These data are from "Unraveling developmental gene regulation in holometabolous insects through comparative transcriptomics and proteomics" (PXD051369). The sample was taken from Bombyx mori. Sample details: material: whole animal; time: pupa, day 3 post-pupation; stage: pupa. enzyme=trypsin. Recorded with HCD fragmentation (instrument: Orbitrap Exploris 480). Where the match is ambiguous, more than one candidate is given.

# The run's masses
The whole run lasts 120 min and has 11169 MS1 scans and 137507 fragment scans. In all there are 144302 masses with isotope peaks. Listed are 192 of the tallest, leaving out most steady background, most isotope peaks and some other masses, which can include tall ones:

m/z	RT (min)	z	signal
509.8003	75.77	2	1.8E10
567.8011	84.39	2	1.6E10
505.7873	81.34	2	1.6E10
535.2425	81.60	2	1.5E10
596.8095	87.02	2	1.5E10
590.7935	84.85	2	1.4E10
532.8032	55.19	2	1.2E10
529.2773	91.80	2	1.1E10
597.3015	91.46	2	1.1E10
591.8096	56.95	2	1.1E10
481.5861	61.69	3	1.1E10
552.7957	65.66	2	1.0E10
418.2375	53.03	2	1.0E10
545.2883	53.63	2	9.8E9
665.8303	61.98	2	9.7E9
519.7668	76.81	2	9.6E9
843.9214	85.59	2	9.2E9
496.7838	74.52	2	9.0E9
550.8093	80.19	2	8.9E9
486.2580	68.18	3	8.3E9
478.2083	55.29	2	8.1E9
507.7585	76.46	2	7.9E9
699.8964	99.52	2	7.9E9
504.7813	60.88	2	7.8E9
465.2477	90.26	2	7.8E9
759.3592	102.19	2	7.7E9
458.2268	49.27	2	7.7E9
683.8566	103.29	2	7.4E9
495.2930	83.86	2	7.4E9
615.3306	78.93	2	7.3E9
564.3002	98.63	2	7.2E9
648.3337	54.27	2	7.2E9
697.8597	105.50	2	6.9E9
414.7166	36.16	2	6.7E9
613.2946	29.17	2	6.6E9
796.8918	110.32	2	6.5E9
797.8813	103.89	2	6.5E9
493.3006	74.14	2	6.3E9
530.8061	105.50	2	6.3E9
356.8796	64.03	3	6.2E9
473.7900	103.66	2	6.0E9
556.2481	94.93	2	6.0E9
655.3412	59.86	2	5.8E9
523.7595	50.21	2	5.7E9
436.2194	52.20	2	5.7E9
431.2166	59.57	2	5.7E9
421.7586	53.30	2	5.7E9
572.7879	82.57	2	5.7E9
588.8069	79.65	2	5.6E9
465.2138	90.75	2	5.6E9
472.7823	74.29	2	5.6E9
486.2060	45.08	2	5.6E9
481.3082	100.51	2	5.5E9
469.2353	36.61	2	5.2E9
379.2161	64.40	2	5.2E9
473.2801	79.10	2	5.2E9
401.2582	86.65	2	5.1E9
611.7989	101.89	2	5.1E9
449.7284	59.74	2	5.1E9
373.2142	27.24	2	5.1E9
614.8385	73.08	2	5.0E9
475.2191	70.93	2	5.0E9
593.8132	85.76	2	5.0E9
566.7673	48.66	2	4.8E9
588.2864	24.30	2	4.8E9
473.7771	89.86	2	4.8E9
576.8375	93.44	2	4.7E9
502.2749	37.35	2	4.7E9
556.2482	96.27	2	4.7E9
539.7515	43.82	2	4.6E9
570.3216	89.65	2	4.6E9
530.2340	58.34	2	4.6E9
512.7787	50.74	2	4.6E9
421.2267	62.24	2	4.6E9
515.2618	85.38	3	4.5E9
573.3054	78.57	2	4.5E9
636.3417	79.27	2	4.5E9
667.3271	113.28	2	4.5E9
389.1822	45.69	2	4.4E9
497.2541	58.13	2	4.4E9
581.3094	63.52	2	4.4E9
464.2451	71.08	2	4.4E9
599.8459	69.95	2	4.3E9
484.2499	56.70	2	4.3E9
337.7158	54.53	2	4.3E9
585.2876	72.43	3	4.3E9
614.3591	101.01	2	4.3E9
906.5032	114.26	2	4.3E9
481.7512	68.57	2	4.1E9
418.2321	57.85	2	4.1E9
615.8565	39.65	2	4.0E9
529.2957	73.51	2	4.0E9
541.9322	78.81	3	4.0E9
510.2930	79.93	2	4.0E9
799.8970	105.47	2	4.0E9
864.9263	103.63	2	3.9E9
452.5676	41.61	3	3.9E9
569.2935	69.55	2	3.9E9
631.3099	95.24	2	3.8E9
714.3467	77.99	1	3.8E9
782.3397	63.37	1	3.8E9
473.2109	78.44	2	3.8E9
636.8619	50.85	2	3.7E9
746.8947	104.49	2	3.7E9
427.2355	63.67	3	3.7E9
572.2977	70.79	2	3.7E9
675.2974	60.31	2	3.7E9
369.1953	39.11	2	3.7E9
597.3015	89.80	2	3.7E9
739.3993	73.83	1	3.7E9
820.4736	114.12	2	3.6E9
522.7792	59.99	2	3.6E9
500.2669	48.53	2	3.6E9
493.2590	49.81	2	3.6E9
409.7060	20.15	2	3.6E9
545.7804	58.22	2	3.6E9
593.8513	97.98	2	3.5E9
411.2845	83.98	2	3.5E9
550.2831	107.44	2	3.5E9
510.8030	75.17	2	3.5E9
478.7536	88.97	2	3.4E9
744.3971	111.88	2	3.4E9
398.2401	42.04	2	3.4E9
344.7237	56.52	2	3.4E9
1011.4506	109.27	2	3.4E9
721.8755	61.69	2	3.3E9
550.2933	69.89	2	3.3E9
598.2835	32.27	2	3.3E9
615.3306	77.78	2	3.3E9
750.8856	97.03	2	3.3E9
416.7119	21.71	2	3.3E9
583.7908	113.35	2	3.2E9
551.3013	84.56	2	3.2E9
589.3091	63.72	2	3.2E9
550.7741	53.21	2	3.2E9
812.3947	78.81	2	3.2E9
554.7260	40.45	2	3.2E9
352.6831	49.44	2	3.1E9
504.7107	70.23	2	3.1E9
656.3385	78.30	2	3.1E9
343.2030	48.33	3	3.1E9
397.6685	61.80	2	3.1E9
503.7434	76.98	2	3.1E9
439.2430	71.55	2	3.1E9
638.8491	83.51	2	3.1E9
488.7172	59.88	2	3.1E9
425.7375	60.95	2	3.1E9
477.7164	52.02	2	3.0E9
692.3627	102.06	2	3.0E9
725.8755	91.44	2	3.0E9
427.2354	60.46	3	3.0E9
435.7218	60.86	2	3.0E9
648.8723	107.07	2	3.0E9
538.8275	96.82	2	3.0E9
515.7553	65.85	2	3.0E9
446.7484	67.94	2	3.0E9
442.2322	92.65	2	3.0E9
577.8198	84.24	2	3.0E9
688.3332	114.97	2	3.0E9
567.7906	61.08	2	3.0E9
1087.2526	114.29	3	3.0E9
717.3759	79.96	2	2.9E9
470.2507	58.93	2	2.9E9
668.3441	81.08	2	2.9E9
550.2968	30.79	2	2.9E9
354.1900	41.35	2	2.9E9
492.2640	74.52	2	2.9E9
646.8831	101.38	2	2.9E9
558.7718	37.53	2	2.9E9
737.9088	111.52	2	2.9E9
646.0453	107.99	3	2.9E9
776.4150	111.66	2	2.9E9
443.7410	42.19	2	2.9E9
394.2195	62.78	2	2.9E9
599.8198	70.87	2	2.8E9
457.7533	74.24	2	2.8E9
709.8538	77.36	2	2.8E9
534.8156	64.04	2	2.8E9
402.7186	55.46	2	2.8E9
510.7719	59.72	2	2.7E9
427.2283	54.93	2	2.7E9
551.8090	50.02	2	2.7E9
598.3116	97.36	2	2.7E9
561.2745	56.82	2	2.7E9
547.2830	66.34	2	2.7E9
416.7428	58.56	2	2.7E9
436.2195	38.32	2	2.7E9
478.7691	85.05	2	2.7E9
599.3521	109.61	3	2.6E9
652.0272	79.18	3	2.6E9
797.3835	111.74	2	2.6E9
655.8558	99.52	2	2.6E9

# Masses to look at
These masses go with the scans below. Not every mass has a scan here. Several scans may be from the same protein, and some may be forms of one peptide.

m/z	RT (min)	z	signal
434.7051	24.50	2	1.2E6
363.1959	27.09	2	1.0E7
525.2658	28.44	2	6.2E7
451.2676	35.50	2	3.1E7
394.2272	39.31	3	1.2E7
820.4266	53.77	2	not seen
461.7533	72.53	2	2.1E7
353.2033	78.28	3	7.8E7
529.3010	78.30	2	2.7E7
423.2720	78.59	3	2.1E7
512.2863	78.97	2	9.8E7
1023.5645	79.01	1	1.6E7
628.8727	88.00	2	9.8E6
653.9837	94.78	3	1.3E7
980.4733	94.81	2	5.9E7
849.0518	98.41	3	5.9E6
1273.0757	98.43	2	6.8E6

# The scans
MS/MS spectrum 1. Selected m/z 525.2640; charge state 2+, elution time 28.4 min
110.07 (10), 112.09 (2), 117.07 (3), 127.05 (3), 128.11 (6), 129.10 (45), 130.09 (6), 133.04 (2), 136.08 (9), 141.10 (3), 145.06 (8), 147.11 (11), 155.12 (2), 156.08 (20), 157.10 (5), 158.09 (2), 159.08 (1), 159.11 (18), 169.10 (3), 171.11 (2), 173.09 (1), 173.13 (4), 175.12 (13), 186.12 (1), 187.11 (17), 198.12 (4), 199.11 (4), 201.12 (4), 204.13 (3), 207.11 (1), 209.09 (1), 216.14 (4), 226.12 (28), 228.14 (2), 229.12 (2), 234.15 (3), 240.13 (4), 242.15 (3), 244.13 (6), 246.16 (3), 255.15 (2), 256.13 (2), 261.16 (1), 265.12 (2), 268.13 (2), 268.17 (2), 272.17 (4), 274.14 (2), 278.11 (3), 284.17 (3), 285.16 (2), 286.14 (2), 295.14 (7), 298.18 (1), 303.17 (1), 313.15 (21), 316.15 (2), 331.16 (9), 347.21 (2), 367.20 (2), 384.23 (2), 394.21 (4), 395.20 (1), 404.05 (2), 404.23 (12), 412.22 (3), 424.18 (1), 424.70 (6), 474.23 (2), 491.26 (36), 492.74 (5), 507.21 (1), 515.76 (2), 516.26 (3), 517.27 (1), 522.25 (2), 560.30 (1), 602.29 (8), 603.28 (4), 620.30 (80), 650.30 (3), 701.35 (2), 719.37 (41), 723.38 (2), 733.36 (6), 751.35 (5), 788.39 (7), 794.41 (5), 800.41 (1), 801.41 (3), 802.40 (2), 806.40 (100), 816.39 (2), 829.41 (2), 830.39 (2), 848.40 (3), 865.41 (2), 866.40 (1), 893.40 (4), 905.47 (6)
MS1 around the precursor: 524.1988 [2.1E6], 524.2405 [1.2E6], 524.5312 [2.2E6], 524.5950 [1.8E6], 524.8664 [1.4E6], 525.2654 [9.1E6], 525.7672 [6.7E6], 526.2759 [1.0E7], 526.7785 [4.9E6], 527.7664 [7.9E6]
Sequences that fit: {"GSVSVESGTAR": 0.99}
Peak labels:
- 112.09: imm R-NH3
- 117.07: a2
- 127.05: b2-H2O
- 145.06: b2
- 158.09: y1-NH3
- 159.08: internal GT
- 159.11: internal SV-CO
- 169.10: internal SV-H2O
- 173.09: internal TA
- 175.12: y1
- 187.11: internal SV
- 216.14: a3
- 226.12: b3-H2O
- 244.13: b3
- 246.16: y2
- 256.13: internal SVS-H2O
- 274.14: internal SVS
- 303.17: a4
- 313.15: b4-H2O
- 316.15: internal SVE
- 331.16: b4
- 347.21: y3
- 404.23: y4
- 412.22: b5-H2O
- 474.23: y5-NH3
- 491.26: y5
- 516.26: precursor-H2O 2+
- 602.29: y6-H2O
- 620.30: y6
- 701.35: y7-H2O
- 719.37: y7
- 788.39: y8-H2O
- 806.40: y8
- 905.47: y9

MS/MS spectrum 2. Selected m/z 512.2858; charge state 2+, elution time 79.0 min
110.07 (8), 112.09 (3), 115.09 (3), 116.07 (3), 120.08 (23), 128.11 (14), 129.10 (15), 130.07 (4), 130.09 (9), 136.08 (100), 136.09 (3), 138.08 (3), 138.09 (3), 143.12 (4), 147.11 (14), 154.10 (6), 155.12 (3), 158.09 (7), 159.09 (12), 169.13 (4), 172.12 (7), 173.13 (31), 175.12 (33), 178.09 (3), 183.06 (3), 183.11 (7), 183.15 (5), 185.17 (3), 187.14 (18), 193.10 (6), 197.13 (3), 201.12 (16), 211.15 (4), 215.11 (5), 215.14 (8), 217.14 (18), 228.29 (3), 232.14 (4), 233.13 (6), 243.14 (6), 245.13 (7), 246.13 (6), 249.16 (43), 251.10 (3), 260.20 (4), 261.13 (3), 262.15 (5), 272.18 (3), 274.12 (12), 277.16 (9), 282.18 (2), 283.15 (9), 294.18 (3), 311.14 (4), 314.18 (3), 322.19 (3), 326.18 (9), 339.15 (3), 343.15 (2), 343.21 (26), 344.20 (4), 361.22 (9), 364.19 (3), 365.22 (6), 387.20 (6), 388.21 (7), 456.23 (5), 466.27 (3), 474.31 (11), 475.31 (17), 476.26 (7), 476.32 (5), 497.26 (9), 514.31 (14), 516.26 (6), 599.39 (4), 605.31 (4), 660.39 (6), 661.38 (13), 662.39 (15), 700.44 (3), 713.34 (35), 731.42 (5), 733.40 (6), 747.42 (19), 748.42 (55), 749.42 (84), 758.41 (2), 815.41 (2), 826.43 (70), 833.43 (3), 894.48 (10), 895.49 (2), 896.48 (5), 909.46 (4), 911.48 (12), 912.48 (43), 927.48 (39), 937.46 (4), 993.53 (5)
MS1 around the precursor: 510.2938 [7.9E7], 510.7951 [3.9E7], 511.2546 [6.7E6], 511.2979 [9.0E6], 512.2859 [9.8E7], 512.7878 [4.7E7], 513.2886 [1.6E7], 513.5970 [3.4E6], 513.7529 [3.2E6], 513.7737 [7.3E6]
Sequences that fit: {"IYSWIVSR": 0.99}
Peak labels:
- 112.09: imm R-NH3
- 136.08: imm Y
- 158.09: y1-NH3
- 159.09: imm W
- 175.12: y1
- 245.13: y2-NH3
- 249.16: a2
- 262.15: y2
- 277.16: b2
- 322.19: y5-NH3 2+
- 343.21: y3-H2O
- 344.20: y3-NH3
- 361.22: y3
- 364.19: b3
- 387.20: internal SWI
- 474.31: y4
- 660.39: y5
- 747.42: y6

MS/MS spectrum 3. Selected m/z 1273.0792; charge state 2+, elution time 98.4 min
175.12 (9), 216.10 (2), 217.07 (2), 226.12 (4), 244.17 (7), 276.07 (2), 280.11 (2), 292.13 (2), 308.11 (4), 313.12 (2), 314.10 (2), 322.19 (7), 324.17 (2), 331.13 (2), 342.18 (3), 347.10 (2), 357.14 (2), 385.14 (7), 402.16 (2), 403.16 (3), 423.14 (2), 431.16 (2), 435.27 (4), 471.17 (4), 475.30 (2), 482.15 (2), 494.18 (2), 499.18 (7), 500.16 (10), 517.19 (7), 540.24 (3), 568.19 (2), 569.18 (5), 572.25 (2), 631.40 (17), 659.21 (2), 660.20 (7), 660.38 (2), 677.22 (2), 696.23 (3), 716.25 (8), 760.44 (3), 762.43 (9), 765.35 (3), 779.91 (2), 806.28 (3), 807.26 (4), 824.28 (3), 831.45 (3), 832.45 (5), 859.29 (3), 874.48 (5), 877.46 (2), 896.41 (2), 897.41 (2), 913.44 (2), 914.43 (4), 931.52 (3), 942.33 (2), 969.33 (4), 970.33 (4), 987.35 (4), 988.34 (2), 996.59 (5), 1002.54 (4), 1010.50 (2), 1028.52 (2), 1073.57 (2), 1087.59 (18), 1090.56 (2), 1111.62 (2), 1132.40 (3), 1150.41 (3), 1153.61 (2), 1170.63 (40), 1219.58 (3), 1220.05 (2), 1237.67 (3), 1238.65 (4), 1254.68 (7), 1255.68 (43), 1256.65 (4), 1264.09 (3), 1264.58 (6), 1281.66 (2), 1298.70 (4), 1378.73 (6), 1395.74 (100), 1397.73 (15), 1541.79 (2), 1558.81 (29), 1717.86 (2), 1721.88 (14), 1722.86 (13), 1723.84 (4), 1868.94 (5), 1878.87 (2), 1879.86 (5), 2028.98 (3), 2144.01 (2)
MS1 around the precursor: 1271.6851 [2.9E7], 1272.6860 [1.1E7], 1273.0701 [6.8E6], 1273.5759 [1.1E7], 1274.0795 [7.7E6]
Sequences that fit: {"QSDADC(+57.02)FYYPQPAQNEPVIFR": 0.99}
Peak labels:
- 175.12: y1
- 216.10: b2
- 226.12: internal PQ
- 276.07: internal DC(+57.02)
- 280.11: internal C(+57.02)F-CO
- 308.11: internal C(+57.02)F
- 313.12: b3-H2O
- 314.10: b3-NH3
- 322.19: y2
- 331.13: b3
- 347.10: internal ADC(+57.02)
- 385.14: b4-NH3
- 402.16: b4
- 435.27: y3
- 471.17: internal C(+57.02)FY
- 499.18: b5-H2O
- 500.16: b5-NH3
- 517.19: b5
- 540.24: internal PAQNE
- 631.40: y5
- 659.21: b6-H2O
- 660.20: b6-NH3
- 677.22: b6
- 760.44: y6
- 779.91: y13 2+
- 806.28: b7-H2O
- 807.26: b7-NH3
- 874.48: y7
- 970.33: b8-NH3
- 987.35: b8
- 1002.54: y8
- 1073.57: y9
- 1132.40: b9-H2O
- 1150.41: b9
- 1153.61: y10-NH3
- 1170.63: y10
- 1264.09: precursor-H2O 2+
- 1264.58: precursor-H2O 2+ isotope
- 1281.66: y11-NH3
- 1298.70: y11
- 1378.73: y12-NH3
- 1395.74: y12
- 1541.79: y13-NH3
- 1558.81: y13
- 1721.88: y14
- 1868.94: y15
- 2028.98: y16
- 2144.01: y17

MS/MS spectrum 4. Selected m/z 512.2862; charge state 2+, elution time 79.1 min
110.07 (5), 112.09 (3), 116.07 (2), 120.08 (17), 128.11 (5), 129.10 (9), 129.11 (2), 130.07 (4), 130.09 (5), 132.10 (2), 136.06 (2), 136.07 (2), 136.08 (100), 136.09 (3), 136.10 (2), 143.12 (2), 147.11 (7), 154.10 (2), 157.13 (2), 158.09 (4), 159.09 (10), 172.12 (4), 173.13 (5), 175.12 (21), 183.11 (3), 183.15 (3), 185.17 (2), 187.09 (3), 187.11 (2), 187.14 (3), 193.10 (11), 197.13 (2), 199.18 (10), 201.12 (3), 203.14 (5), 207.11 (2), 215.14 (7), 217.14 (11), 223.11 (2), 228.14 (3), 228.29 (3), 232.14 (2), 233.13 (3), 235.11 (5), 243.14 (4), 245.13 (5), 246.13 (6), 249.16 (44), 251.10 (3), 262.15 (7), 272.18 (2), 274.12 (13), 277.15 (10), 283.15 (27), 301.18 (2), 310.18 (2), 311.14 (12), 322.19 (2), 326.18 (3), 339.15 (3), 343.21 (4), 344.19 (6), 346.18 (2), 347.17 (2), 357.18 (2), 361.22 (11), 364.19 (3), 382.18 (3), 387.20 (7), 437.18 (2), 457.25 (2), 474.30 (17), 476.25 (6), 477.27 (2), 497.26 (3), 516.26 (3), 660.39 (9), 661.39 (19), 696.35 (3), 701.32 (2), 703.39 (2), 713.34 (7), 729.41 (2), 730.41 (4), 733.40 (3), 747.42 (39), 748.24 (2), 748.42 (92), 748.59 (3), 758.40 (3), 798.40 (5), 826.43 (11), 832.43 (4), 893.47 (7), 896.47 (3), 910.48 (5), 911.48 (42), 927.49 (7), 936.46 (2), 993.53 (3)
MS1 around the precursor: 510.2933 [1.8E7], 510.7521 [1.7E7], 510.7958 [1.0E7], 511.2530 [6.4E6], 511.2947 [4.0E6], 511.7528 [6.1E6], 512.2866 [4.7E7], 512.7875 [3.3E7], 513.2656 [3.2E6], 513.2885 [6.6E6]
The same precursor as scan 2 and at about the same time. The peaks in common include scan 2's b2, b3, y1, y2, y3, y4, y5 and y6.
Sequences that fit: {"IYSWIVSR": 0.99}
Peak labels:
- 112.09: imm R-NH3
- 129.11: imm R
- 136.08: imm Y
- 158.09: y1-NH3
- 159.09: imm W
- 175.12: y1
- 245.13: y2-NH3
- 249.16: a2
- 262.15: y2
- 277.15: b2
- 322.19: y5-NH3 2+
- 343.21: y3-H2O
- 344.19: y3-NH3
- 346.18: b3-H2O
- 361.22: y3
- 364.19: b3
- 387.20: internal SWI
- 437.18: internal YSW
- 474.30: y4
- 660.39: y5
- 729.41: y6-H2O
- 747.42: y6
- 910.48: y7

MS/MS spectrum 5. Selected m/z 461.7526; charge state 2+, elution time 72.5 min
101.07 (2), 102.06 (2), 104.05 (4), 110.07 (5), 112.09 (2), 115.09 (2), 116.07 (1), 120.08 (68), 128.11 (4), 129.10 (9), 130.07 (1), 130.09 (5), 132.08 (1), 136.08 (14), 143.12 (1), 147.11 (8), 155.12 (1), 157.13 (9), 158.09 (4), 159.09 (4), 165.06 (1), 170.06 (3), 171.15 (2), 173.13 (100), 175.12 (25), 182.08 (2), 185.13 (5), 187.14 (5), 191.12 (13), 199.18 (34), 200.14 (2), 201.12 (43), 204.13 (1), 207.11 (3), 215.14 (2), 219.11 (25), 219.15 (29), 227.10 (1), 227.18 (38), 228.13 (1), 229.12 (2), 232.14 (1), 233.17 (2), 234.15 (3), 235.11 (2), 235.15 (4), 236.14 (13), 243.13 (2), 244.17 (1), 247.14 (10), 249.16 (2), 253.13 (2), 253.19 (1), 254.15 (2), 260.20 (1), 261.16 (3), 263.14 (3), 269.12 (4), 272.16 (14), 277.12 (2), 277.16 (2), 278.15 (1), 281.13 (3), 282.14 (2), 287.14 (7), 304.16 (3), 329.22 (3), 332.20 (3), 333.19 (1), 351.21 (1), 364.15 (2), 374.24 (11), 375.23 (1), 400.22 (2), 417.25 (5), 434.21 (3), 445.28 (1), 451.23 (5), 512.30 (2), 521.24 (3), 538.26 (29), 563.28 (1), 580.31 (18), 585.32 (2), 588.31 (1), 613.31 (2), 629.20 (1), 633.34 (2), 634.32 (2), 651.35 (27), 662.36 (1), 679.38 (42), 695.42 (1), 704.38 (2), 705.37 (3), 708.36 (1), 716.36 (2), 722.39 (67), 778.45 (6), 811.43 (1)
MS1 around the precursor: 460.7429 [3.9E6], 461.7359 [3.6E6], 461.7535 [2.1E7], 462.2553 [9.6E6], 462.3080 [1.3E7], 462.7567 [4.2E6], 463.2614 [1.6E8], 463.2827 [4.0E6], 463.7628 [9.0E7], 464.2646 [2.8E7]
Sequences that fit: {"SLALSFER": 0.95}
Peak labels:
- 102.06: imm E
- 112.09: imm R-NH3
- 120.08: imm F
- 157.13: internal LA-CO
- 158.09: y1-NH3
- 173.13: a2
- 175.12: y1
- 185.13: internal LA
- 201.12: b2
- 207.11: internal SF-CO
- 235.11: internal SF
- 244.17: a3
- 254.15: b3-H2O
- 272.16: b3
- 277.12: internal FE
- 287.14: y2-NH3
- 304.16: y2
- 364.15: internal SFE
- 434.21: y3-NH3
- 451.23: y3
- 521.24: y4-NH3
- 538.26: y4
- 633.34: y5-H2O
- 634.32: y5-NH3
- 651.35: y5
- 704.38: y6-H2O
- 722.39: y6

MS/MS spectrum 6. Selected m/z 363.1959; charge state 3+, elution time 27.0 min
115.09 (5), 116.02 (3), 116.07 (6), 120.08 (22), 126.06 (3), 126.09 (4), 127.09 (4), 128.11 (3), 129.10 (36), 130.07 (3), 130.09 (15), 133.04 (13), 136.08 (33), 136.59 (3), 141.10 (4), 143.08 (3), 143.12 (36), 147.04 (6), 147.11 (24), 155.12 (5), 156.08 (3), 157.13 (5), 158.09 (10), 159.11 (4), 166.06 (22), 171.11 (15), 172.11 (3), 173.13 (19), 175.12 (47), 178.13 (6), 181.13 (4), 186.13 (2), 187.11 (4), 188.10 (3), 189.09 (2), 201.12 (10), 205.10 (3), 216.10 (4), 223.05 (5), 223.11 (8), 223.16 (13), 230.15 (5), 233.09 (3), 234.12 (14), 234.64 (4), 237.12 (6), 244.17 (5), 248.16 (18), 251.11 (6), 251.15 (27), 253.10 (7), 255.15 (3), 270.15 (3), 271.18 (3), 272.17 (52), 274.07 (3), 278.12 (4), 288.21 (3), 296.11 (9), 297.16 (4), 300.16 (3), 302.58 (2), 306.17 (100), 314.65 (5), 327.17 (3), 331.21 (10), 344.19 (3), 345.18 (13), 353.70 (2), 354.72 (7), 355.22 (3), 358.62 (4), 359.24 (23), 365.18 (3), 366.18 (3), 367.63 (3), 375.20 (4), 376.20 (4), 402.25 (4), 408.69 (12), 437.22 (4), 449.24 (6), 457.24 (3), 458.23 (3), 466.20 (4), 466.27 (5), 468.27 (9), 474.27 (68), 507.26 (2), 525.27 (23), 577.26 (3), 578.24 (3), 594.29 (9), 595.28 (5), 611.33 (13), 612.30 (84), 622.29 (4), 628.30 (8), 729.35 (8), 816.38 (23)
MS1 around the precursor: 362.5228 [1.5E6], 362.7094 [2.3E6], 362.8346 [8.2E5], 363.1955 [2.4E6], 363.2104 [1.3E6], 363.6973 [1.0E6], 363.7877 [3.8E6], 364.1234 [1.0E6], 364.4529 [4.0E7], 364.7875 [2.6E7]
Sequences that fit: {"VAVSTC(+57.02)HGVR isolated at M+2": 0.90}
Peak labels:
- 133.04: imm C(cam)
- 143.12: a2
- 158.09: y1-NH3
- 171.11: b2
- 175.12: y1
- 234.64: y4 2+
- 314.65: y5 2+
- 331.21: y3
- 365.18: y6 2+
- 408.69: y7 2+
- 458.23: y8 2+
- 468.27: y4
- 628.30: y5
- 729.35: y6
- 816.38: y7

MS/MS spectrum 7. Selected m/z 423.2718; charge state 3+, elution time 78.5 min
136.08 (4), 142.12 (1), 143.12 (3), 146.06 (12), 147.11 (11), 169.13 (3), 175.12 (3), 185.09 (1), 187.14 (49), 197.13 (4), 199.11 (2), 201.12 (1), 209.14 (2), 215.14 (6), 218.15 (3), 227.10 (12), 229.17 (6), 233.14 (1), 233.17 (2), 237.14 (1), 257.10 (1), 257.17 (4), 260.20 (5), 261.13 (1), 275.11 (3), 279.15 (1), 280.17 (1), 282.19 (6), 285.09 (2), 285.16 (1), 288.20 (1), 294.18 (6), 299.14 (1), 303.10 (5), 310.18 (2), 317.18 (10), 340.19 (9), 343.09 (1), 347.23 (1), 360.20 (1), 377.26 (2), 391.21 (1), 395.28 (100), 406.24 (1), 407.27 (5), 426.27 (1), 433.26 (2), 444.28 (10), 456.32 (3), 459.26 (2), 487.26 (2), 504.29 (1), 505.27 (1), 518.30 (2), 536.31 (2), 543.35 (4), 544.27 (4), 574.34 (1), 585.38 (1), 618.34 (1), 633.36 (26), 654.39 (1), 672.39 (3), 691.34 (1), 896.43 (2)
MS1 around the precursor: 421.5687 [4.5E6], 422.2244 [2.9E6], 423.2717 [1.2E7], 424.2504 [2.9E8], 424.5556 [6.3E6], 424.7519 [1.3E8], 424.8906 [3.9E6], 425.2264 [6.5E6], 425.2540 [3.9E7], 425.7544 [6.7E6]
Sequences that fit: not identified

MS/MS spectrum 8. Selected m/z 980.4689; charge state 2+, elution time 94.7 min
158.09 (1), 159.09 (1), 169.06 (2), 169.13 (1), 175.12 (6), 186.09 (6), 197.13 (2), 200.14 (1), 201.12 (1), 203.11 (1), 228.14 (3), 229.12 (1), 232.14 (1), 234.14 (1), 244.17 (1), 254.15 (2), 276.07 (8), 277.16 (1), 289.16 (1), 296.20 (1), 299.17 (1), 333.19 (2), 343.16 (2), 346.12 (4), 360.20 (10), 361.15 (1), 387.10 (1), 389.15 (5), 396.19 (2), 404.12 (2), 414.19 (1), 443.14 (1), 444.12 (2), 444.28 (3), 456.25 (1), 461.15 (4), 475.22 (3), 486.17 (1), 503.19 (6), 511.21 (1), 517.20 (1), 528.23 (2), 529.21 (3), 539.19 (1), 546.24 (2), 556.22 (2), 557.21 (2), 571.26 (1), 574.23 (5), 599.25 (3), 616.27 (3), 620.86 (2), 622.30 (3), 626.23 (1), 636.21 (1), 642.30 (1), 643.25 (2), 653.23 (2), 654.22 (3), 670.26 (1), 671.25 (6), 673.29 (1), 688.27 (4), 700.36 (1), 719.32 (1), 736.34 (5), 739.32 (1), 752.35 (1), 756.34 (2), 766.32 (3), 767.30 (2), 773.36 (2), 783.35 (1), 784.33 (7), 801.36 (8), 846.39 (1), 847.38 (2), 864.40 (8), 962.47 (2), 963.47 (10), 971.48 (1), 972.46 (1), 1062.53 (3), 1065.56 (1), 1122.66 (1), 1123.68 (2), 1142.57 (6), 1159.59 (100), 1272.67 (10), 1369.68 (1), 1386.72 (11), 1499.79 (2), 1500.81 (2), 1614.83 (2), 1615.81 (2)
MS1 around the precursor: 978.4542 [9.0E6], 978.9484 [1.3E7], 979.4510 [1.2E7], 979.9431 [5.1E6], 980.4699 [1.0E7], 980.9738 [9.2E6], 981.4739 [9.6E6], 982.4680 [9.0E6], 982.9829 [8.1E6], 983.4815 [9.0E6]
Sequences that fit: {"GQC(+57.02)DLNIPVVQNFDANR": 0.99}
Peak labels:
- 158.09: a2
- 169.06: b2-NH3
- 169.13: internal PV-CO
- 175.12: y1
- 186.09: b2
- 197.13: internal PV
- 200.14: internal LN-CO
- 201.12: internal DL-CO
- 228.14: internal LN
- 229.12: internal DL
- 276.07: internal C(+57.02)D
- 289.16: y2
- 296.20: internal PVV
- 343.16: internal DLN
- 346.12: b3
- 360.20: y3
- 389.15: internal C(+57.02)DL
- 404.12: internal QC(+57.02)D
- 443.14: b4-H2O
- 444.12: b4-NH3
- 456.25: internal DLNI
- 461.15: b4
- 475.22: y4
- 503.19: internal C(+57.02)DLN
- 546.24: a5
- 556.22: b5-H2O
- 557.21: b5-NH3
- 574.23: b5
- 622.30: y5
- 670.26: b6-H2O
- 671.25: b6-NH3
- 688.27: b6
- 719.32: y6-NH3
- 736.34: y6
- 773.36: a7
- 783.35: b7-H2O
- 784.33: b7-NH3
- 801.36: b7
- 846.39: y7-H2O
- 847.38: y7-NH3
- 864.40: y7
- 963.47: y8
- 1062.53: y9
- 1142.57: y10-NH3
- 1159.59: y10
- 1272.67: y11
- 1369.68: y12-NH3
- 1386.72: y12
- 1499.79: y13
- 1614.83: y14

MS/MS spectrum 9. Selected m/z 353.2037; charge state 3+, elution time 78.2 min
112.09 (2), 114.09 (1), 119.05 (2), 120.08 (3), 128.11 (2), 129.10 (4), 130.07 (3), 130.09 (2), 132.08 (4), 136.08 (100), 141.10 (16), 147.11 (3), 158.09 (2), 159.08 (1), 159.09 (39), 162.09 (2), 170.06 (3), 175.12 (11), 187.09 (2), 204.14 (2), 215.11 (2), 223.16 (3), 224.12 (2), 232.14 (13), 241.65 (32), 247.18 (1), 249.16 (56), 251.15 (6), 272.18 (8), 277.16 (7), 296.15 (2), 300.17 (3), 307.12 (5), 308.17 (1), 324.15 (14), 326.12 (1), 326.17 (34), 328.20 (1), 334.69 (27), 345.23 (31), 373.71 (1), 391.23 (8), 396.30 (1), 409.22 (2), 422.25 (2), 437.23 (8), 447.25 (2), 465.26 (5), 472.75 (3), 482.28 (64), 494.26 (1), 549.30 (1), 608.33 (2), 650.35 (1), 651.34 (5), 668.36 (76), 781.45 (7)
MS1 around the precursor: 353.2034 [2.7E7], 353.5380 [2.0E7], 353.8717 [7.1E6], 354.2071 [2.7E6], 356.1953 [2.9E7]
Sequences that fit: {"IYIWHLGR": 0.99}
Peak labels:
- 112.09: imm R-NH3
- 136.08: imm Y
- 158.09: y1-NH3
- 159.09: imm W
- 175.12: y1
- 215.11: y2-NH3
- 223.16: internal HL-CO
- 232.14: y2
- 241.65: y4 2+
- 249.16: a2
- 251.15: internal HL
- 272.18: internal IW-CO
- 277.16: b2
- 296.15: internal WH-CO
- 300.17: internal IW
- 308.17: internal HLG
- 324.15: internal WH
- 326.17: y5-NH3 2+
- 328.20: y3-NH3
- 334.69: y5 2+
- 345.23: y3
- 391.23: y6 2+
- 437.23: internal IWH
- 465.26: y4-NH3
- 482.28: y4
- 494.26: internal WHLG
- 651.34: y5-NH3
- 668.36: y5
- 781.45: y6

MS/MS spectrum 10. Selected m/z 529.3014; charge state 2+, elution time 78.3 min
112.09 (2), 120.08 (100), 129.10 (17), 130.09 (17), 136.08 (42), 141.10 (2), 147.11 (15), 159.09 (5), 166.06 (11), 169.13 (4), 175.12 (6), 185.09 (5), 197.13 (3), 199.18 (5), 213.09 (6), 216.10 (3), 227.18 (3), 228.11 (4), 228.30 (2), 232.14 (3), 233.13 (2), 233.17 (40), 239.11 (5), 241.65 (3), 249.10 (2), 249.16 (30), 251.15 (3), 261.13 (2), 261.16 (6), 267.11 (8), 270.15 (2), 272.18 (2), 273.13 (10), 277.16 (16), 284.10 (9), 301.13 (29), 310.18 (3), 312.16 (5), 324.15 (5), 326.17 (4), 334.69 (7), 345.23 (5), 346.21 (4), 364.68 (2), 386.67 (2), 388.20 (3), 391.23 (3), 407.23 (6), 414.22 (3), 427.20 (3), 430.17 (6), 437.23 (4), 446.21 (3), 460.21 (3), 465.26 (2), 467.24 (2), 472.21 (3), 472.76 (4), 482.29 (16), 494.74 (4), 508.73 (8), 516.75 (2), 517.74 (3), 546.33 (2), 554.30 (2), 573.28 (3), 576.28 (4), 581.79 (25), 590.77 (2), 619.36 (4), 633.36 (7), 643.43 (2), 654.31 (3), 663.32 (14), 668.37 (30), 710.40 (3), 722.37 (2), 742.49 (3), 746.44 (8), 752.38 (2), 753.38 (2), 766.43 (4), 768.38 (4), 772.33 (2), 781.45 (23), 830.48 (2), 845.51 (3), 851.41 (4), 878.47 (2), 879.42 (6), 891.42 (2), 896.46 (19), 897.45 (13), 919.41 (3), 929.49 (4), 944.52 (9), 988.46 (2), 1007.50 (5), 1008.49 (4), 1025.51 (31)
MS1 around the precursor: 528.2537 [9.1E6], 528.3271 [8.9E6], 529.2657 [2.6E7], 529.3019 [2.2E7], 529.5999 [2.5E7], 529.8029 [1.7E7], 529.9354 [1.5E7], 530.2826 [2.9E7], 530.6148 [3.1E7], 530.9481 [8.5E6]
The same neutral mass as scan 9, at another charge and at about the same time. Shared peaks include that scan's y2, y3, y4, y4 2+, y5, y5 2+, y6 and y6 2+.
Sequences that fit: {"IYIWHLGR": 0.99}
Peak labels:
- 112.09: imm R-NH3
- 136.08: imm Y
- 159.09: imm W
- 175.12: y1
- 232.14: y2
- 233.13: y4-NH3 2+
- 241.65: y4 2+
- 249.16: a2
- 277.16: b2
- 326.17: y5-NH3 2+
- 334.69: y5 2+
- 345.23: y3
- 391.23: y6 2+
- 437.23: internal IWH
- 465.26: y4-NH3
- 472.76: y7 2+
- 482.29: y4
- 668.37: y5
- 781.45: y6
- 944.52: y7

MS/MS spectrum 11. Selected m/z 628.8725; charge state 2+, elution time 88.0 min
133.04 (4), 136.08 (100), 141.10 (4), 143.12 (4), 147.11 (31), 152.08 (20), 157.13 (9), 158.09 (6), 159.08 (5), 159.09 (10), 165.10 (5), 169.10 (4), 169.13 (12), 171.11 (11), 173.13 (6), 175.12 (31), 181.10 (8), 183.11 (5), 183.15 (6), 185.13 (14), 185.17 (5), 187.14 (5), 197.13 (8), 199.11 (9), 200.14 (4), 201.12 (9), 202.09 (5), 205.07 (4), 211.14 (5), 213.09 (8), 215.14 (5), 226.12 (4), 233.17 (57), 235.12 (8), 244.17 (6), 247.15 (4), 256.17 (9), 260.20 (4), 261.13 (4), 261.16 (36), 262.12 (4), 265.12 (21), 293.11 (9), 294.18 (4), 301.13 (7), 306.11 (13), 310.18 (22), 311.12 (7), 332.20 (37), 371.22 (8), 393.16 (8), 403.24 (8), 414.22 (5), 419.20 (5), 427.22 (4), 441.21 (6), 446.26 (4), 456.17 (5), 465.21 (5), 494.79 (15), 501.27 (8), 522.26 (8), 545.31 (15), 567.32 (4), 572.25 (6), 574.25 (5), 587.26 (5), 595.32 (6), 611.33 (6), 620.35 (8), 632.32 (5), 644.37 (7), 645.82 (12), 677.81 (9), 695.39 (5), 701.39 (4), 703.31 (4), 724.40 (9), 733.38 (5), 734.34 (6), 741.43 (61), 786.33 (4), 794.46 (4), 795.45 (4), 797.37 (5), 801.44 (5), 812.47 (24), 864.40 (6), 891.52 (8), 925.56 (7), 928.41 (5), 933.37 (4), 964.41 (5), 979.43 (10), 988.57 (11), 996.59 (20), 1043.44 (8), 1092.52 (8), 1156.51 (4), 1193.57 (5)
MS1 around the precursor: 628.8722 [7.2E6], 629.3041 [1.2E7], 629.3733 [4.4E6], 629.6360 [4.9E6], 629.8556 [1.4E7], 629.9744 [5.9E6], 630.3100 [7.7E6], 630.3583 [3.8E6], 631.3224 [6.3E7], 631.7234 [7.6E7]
Sequences that fit: {"FIALAPVGNNLK": 0.99}
Peak labels:
- 147.11: y1
- 233.17: a2
- 256.17: internal ALA
- 260.20: y2
- 261.16: b2
- 332.20: b3
- 371.22: y7 2+
- 545.31: y5
- 595.32: internal PVGNNL
- 644.37: y6
- 724.40: y7-NH3
- 741.43: y7
- 795.45: y8-NH3
- 812.47: y8
- 925.56: y9
- 996.59: y10

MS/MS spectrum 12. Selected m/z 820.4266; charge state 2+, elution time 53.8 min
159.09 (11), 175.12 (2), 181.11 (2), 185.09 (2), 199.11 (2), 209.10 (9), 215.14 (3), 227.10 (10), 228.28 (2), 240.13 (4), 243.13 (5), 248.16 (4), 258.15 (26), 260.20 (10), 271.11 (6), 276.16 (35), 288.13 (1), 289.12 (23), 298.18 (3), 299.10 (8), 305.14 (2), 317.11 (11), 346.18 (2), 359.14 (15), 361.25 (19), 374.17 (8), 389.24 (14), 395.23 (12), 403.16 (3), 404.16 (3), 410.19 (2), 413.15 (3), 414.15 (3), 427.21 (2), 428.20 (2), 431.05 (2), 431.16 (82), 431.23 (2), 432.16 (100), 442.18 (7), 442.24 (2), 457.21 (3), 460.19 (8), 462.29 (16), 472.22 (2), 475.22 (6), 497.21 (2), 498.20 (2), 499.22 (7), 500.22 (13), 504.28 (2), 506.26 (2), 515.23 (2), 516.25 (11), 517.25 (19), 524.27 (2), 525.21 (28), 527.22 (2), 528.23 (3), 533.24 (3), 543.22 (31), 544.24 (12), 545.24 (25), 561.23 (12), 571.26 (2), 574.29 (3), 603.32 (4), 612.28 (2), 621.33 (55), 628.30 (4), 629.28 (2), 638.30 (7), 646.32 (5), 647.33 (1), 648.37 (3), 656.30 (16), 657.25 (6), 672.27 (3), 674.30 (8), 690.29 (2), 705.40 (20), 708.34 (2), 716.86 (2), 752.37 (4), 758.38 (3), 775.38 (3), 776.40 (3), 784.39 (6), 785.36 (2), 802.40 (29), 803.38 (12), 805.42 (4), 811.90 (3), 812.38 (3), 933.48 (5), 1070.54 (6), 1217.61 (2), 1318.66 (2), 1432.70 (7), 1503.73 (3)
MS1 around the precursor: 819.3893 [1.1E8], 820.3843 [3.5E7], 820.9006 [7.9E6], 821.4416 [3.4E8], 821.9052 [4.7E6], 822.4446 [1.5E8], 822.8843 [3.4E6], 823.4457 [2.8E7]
Sequences that fit: unidentified
Part of the spectrum fits: HANTFHQWLTETR, 2+, precursor 820.90. Ions: y1 175.12, b2 209.10, b5 571.26, y6 805.42, y7 933.48, y8 1070.54, y9 1217.61, y10 1318.66, y11 1432.70, y12 1503.73

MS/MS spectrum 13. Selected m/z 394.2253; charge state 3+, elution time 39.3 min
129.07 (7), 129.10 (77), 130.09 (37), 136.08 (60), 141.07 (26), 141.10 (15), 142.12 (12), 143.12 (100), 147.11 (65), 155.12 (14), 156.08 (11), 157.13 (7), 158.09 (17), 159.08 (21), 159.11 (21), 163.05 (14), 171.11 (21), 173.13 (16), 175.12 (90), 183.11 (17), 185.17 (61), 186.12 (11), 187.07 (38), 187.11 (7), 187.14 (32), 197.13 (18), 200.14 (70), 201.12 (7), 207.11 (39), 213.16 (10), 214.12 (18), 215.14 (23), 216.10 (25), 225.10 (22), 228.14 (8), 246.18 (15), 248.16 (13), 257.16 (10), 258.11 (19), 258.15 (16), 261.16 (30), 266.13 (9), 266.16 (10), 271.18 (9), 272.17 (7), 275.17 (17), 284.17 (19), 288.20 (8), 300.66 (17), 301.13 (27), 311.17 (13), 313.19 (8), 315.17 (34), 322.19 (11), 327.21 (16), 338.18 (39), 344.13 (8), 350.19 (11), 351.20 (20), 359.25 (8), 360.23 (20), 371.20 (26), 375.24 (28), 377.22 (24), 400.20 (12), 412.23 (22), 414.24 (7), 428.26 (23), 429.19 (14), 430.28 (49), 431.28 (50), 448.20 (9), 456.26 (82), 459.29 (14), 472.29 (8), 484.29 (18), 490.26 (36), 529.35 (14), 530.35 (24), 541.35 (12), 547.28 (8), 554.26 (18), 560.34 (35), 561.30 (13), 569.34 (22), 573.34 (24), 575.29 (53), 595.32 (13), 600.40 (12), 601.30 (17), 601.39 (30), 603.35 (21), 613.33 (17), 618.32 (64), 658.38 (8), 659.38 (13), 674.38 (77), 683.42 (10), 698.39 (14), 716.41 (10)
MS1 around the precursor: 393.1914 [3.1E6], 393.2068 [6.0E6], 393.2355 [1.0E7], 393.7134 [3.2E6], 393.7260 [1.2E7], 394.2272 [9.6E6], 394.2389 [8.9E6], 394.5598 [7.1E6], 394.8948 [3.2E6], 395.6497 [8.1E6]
Sequences that fit: {"AGHTRAADILR": 0.25, "anything else": 0.75}
Peak labels:
- 129.07: b2
- 158.09: y1-NH3
- 175.12: y1
- 266.13: b3
- 271.18: y2-NH3
- 288.20: y2
- 569.34: y5-H2O

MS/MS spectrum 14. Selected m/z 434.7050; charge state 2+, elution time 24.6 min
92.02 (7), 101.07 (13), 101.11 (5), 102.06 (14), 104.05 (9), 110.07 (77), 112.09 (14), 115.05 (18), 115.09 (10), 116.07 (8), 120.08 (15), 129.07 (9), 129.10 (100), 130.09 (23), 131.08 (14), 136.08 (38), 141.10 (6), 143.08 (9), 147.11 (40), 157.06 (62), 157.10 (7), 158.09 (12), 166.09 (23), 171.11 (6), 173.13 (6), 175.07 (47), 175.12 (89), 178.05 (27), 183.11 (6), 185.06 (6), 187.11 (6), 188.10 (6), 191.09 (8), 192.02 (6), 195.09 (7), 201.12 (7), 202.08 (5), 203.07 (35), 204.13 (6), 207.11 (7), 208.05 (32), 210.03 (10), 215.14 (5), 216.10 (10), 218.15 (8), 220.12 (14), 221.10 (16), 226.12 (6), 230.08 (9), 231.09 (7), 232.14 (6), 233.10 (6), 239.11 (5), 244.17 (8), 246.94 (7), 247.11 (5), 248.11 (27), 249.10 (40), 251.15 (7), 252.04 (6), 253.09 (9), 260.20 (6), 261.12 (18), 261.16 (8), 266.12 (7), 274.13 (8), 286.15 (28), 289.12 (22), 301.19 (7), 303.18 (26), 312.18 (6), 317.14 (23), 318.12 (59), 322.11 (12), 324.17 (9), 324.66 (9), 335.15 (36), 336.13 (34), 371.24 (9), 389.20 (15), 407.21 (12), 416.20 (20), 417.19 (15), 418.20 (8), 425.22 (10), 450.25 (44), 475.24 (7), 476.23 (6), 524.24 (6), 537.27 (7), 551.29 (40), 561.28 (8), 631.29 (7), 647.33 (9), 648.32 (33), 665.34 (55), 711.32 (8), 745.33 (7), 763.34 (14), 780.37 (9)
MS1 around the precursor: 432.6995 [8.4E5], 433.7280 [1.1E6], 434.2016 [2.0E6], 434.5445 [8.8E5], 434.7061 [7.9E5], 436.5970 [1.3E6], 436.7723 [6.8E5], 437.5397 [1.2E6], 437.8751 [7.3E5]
Sequences that fit: {"SDNTFQR isolated at M+1": 0.99}
Peak labels:
- 101.07: imm Q
- 112.09: imm R-NH3
- 120.08: imm F
- 158.09: y1-NH3
- 175.07: a2
- 175.12: y1
- 185.06: b2-H2O
- 203.07: b2
- 286.15: y2-NH3
- 303.18: y2
- 324.17: y5-H2O 2+
- 324.66: y5-NH3 2+
- 450.25: y3
- 551.29: y4
- 647.33: y5-H2O
- 648.32: y5-NH3
- 665.34: y5
- 763.34: y6-NH3
- 780.37: y6

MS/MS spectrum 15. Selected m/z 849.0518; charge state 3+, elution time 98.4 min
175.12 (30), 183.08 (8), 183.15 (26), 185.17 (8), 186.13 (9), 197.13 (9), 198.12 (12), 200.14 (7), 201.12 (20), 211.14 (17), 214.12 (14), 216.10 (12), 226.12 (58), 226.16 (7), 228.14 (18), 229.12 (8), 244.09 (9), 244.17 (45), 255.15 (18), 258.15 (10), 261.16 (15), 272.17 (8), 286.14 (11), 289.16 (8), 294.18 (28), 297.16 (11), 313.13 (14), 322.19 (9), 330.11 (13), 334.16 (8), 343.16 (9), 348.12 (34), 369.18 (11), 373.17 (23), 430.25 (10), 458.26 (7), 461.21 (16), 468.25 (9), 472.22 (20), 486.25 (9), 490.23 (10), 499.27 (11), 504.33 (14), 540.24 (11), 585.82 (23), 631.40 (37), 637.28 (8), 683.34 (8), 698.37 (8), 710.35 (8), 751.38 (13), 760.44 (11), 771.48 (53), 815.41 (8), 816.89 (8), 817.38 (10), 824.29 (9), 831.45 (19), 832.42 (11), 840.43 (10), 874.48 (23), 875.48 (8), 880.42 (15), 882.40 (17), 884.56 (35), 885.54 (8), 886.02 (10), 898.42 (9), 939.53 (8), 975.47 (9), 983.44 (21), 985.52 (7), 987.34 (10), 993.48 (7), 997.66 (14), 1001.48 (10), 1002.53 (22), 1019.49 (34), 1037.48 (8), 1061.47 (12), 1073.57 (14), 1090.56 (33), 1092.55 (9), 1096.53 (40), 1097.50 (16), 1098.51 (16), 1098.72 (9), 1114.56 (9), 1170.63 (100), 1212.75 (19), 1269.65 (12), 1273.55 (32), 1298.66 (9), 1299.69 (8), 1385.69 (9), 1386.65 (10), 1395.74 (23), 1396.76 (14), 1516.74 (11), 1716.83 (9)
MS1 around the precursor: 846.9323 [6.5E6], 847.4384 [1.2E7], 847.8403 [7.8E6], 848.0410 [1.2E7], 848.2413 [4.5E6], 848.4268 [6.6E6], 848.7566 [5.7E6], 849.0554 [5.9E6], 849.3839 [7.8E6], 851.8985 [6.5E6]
Same neutral mass as scan 3, at another charge and at about the same time. The peaks in common include scan 3's y2, y5, y6, y7, y8, y9, y10 and y12.
Sequences that fit: {"QSDADC(+57.02)FYYPQPAQNEPVIFR": 0.99}
Peak labels:
- 175.12: y1
- 216.10: b2
- 297.16: internal QPA
- 322.19: y2
- 585.82: y10 2+
- 631.40: y5
- 698.37: y12 2+
- 760.44: y6
- 824.29: b7
- 874.48: y7
- 985.52: y8-NH3
- 1002.53: y8
- 1073.57: y9
- 1170.63: y10
- 1395.74: y12

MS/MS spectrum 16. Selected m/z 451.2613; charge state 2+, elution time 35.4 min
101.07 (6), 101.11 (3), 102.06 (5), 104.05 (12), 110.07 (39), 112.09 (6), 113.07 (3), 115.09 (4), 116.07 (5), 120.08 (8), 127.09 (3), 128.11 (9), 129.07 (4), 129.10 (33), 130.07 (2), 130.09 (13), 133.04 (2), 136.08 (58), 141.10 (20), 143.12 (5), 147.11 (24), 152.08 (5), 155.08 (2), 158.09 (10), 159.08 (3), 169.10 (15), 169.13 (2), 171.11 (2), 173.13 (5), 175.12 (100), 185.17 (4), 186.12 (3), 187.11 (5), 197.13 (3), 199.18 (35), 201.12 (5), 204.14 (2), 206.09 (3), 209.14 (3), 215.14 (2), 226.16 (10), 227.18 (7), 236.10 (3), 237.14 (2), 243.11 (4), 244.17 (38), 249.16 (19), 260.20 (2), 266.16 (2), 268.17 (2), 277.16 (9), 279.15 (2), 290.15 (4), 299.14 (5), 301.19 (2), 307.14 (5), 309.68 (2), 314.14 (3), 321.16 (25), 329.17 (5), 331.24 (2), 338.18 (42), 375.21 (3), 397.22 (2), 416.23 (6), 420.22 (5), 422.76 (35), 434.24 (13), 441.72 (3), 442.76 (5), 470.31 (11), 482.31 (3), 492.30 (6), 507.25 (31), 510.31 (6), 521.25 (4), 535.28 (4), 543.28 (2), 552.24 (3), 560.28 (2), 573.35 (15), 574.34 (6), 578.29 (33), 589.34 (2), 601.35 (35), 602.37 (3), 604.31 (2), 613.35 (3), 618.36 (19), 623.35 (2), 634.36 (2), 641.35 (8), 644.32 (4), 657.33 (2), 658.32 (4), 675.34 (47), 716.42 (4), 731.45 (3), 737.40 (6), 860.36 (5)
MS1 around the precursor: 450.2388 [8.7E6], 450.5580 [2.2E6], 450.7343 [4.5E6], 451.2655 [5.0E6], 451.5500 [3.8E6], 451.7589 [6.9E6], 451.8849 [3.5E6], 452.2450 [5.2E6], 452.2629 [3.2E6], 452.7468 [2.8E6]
Sequences that fit: {"LLPASSSAR": 0.75, "anything else": 0.25}
Peak labels:
- 112.09: imm R-NH3
- 158.09: y1-NH3
- 175.12: y1
- 199.18: a2
- 227.18: b2
- 329.17: y7-H2O 2+
- 338.18: y7 2+
- 420.22: y4
- 507.25: y5
- 560.28: y6-H2O
- 578.29: y6
- 657.33: y7-H2O
- 658.32: y7-NH3
- 675.34: y7

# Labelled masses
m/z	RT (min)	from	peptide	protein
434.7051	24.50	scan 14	SDNTFQR isolated at M+1	Apolipoprotein D (A0A8R2GCQ3)
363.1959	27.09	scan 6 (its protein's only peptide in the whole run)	VAVSTC(+57.02)HGVR isolated at M+2	Disintegrin and metalloproteinase domain-containing protein 12 (A0A8R2R9E9) (rests on one peptide)
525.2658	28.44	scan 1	GSVSVESGTAR	Apolipoprotein D (A0A8R2GCQ3)
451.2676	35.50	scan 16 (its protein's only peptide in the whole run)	LLPASSSAR (uncertain)	Uncharacterized protein (A0A8R2GCP3), if the peptide is right (rests on one peptide)
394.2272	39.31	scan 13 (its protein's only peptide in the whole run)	AGHTRAADILR (only a guess)	Ral GTPase-activating protein subunit alpha/beta N-terminal domain-containing protein (A0A8R2R177), if the peptide is right (rests on one peptide)
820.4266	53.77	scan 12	unknown	-
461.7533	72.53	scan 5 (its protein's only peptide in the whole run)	SLALSFER	Disintegrin and metalloproteinase domain-containing protein 12 (A0A8R2R9E9) (rests on one peptide)
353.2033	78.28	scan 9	IYIWHLGR	Apolipoprotein D (A0A8R2GCQ3)
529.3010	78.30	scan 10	IYIWHLGR	Apolipoprotein D (A0A8R2GCQ3)
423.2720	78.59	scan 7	unknown	-
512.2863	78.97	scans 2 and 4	IYSWIVSR	Apolipoprotein D (A0A8R2GCQ3)
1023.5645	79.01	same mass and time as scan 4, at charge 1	IYSWIVSR	Apolipoprotein D (A0A8R2GCQ3)
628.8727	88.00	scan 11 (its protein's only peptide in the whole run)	FIALAPVGNNLK	CWF19-like protein 1 (A0A8R1WM69) (rests on one peptide)
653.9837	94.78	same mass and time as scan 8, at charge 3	GQC(+57.02)DLNIPVVQNFDANR	Apolipoprotein D (A0A8R2GCQ3)
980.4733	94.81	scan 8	GQC(+57.02)DLNIPVVQNFDANR	Apolipoprotein D (A0A8R2GCQ3)
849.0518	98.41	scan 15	QSDADC(+57.02)FYYPQPAQNEPVIFR	Apolipoprotein D (A0A8R2GCQ3)
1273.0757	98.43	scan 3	QSDADC(+57.02)FYYPQPAQNEPVIFR	Apolipoprotein D (A0A8R2GCQ3)

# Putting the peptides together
- Scans 1, 2, 3, 4, 8, 9, 10, 14 and 15: 6 peptides of Apolipoprotein D (692624, A0A8R2GCQ3). These scans cover residues 53-59, 91-101, 140-147, 321-328 and 360-397 of its 3433 residues.
- Scans 5 and 6: 2 peptides of Disintegrin and metalloproteinase domain-containing protein 12 (A0A8R2R9E9). These scans cover residues 139-148 and 420-427 of its 1550 residues.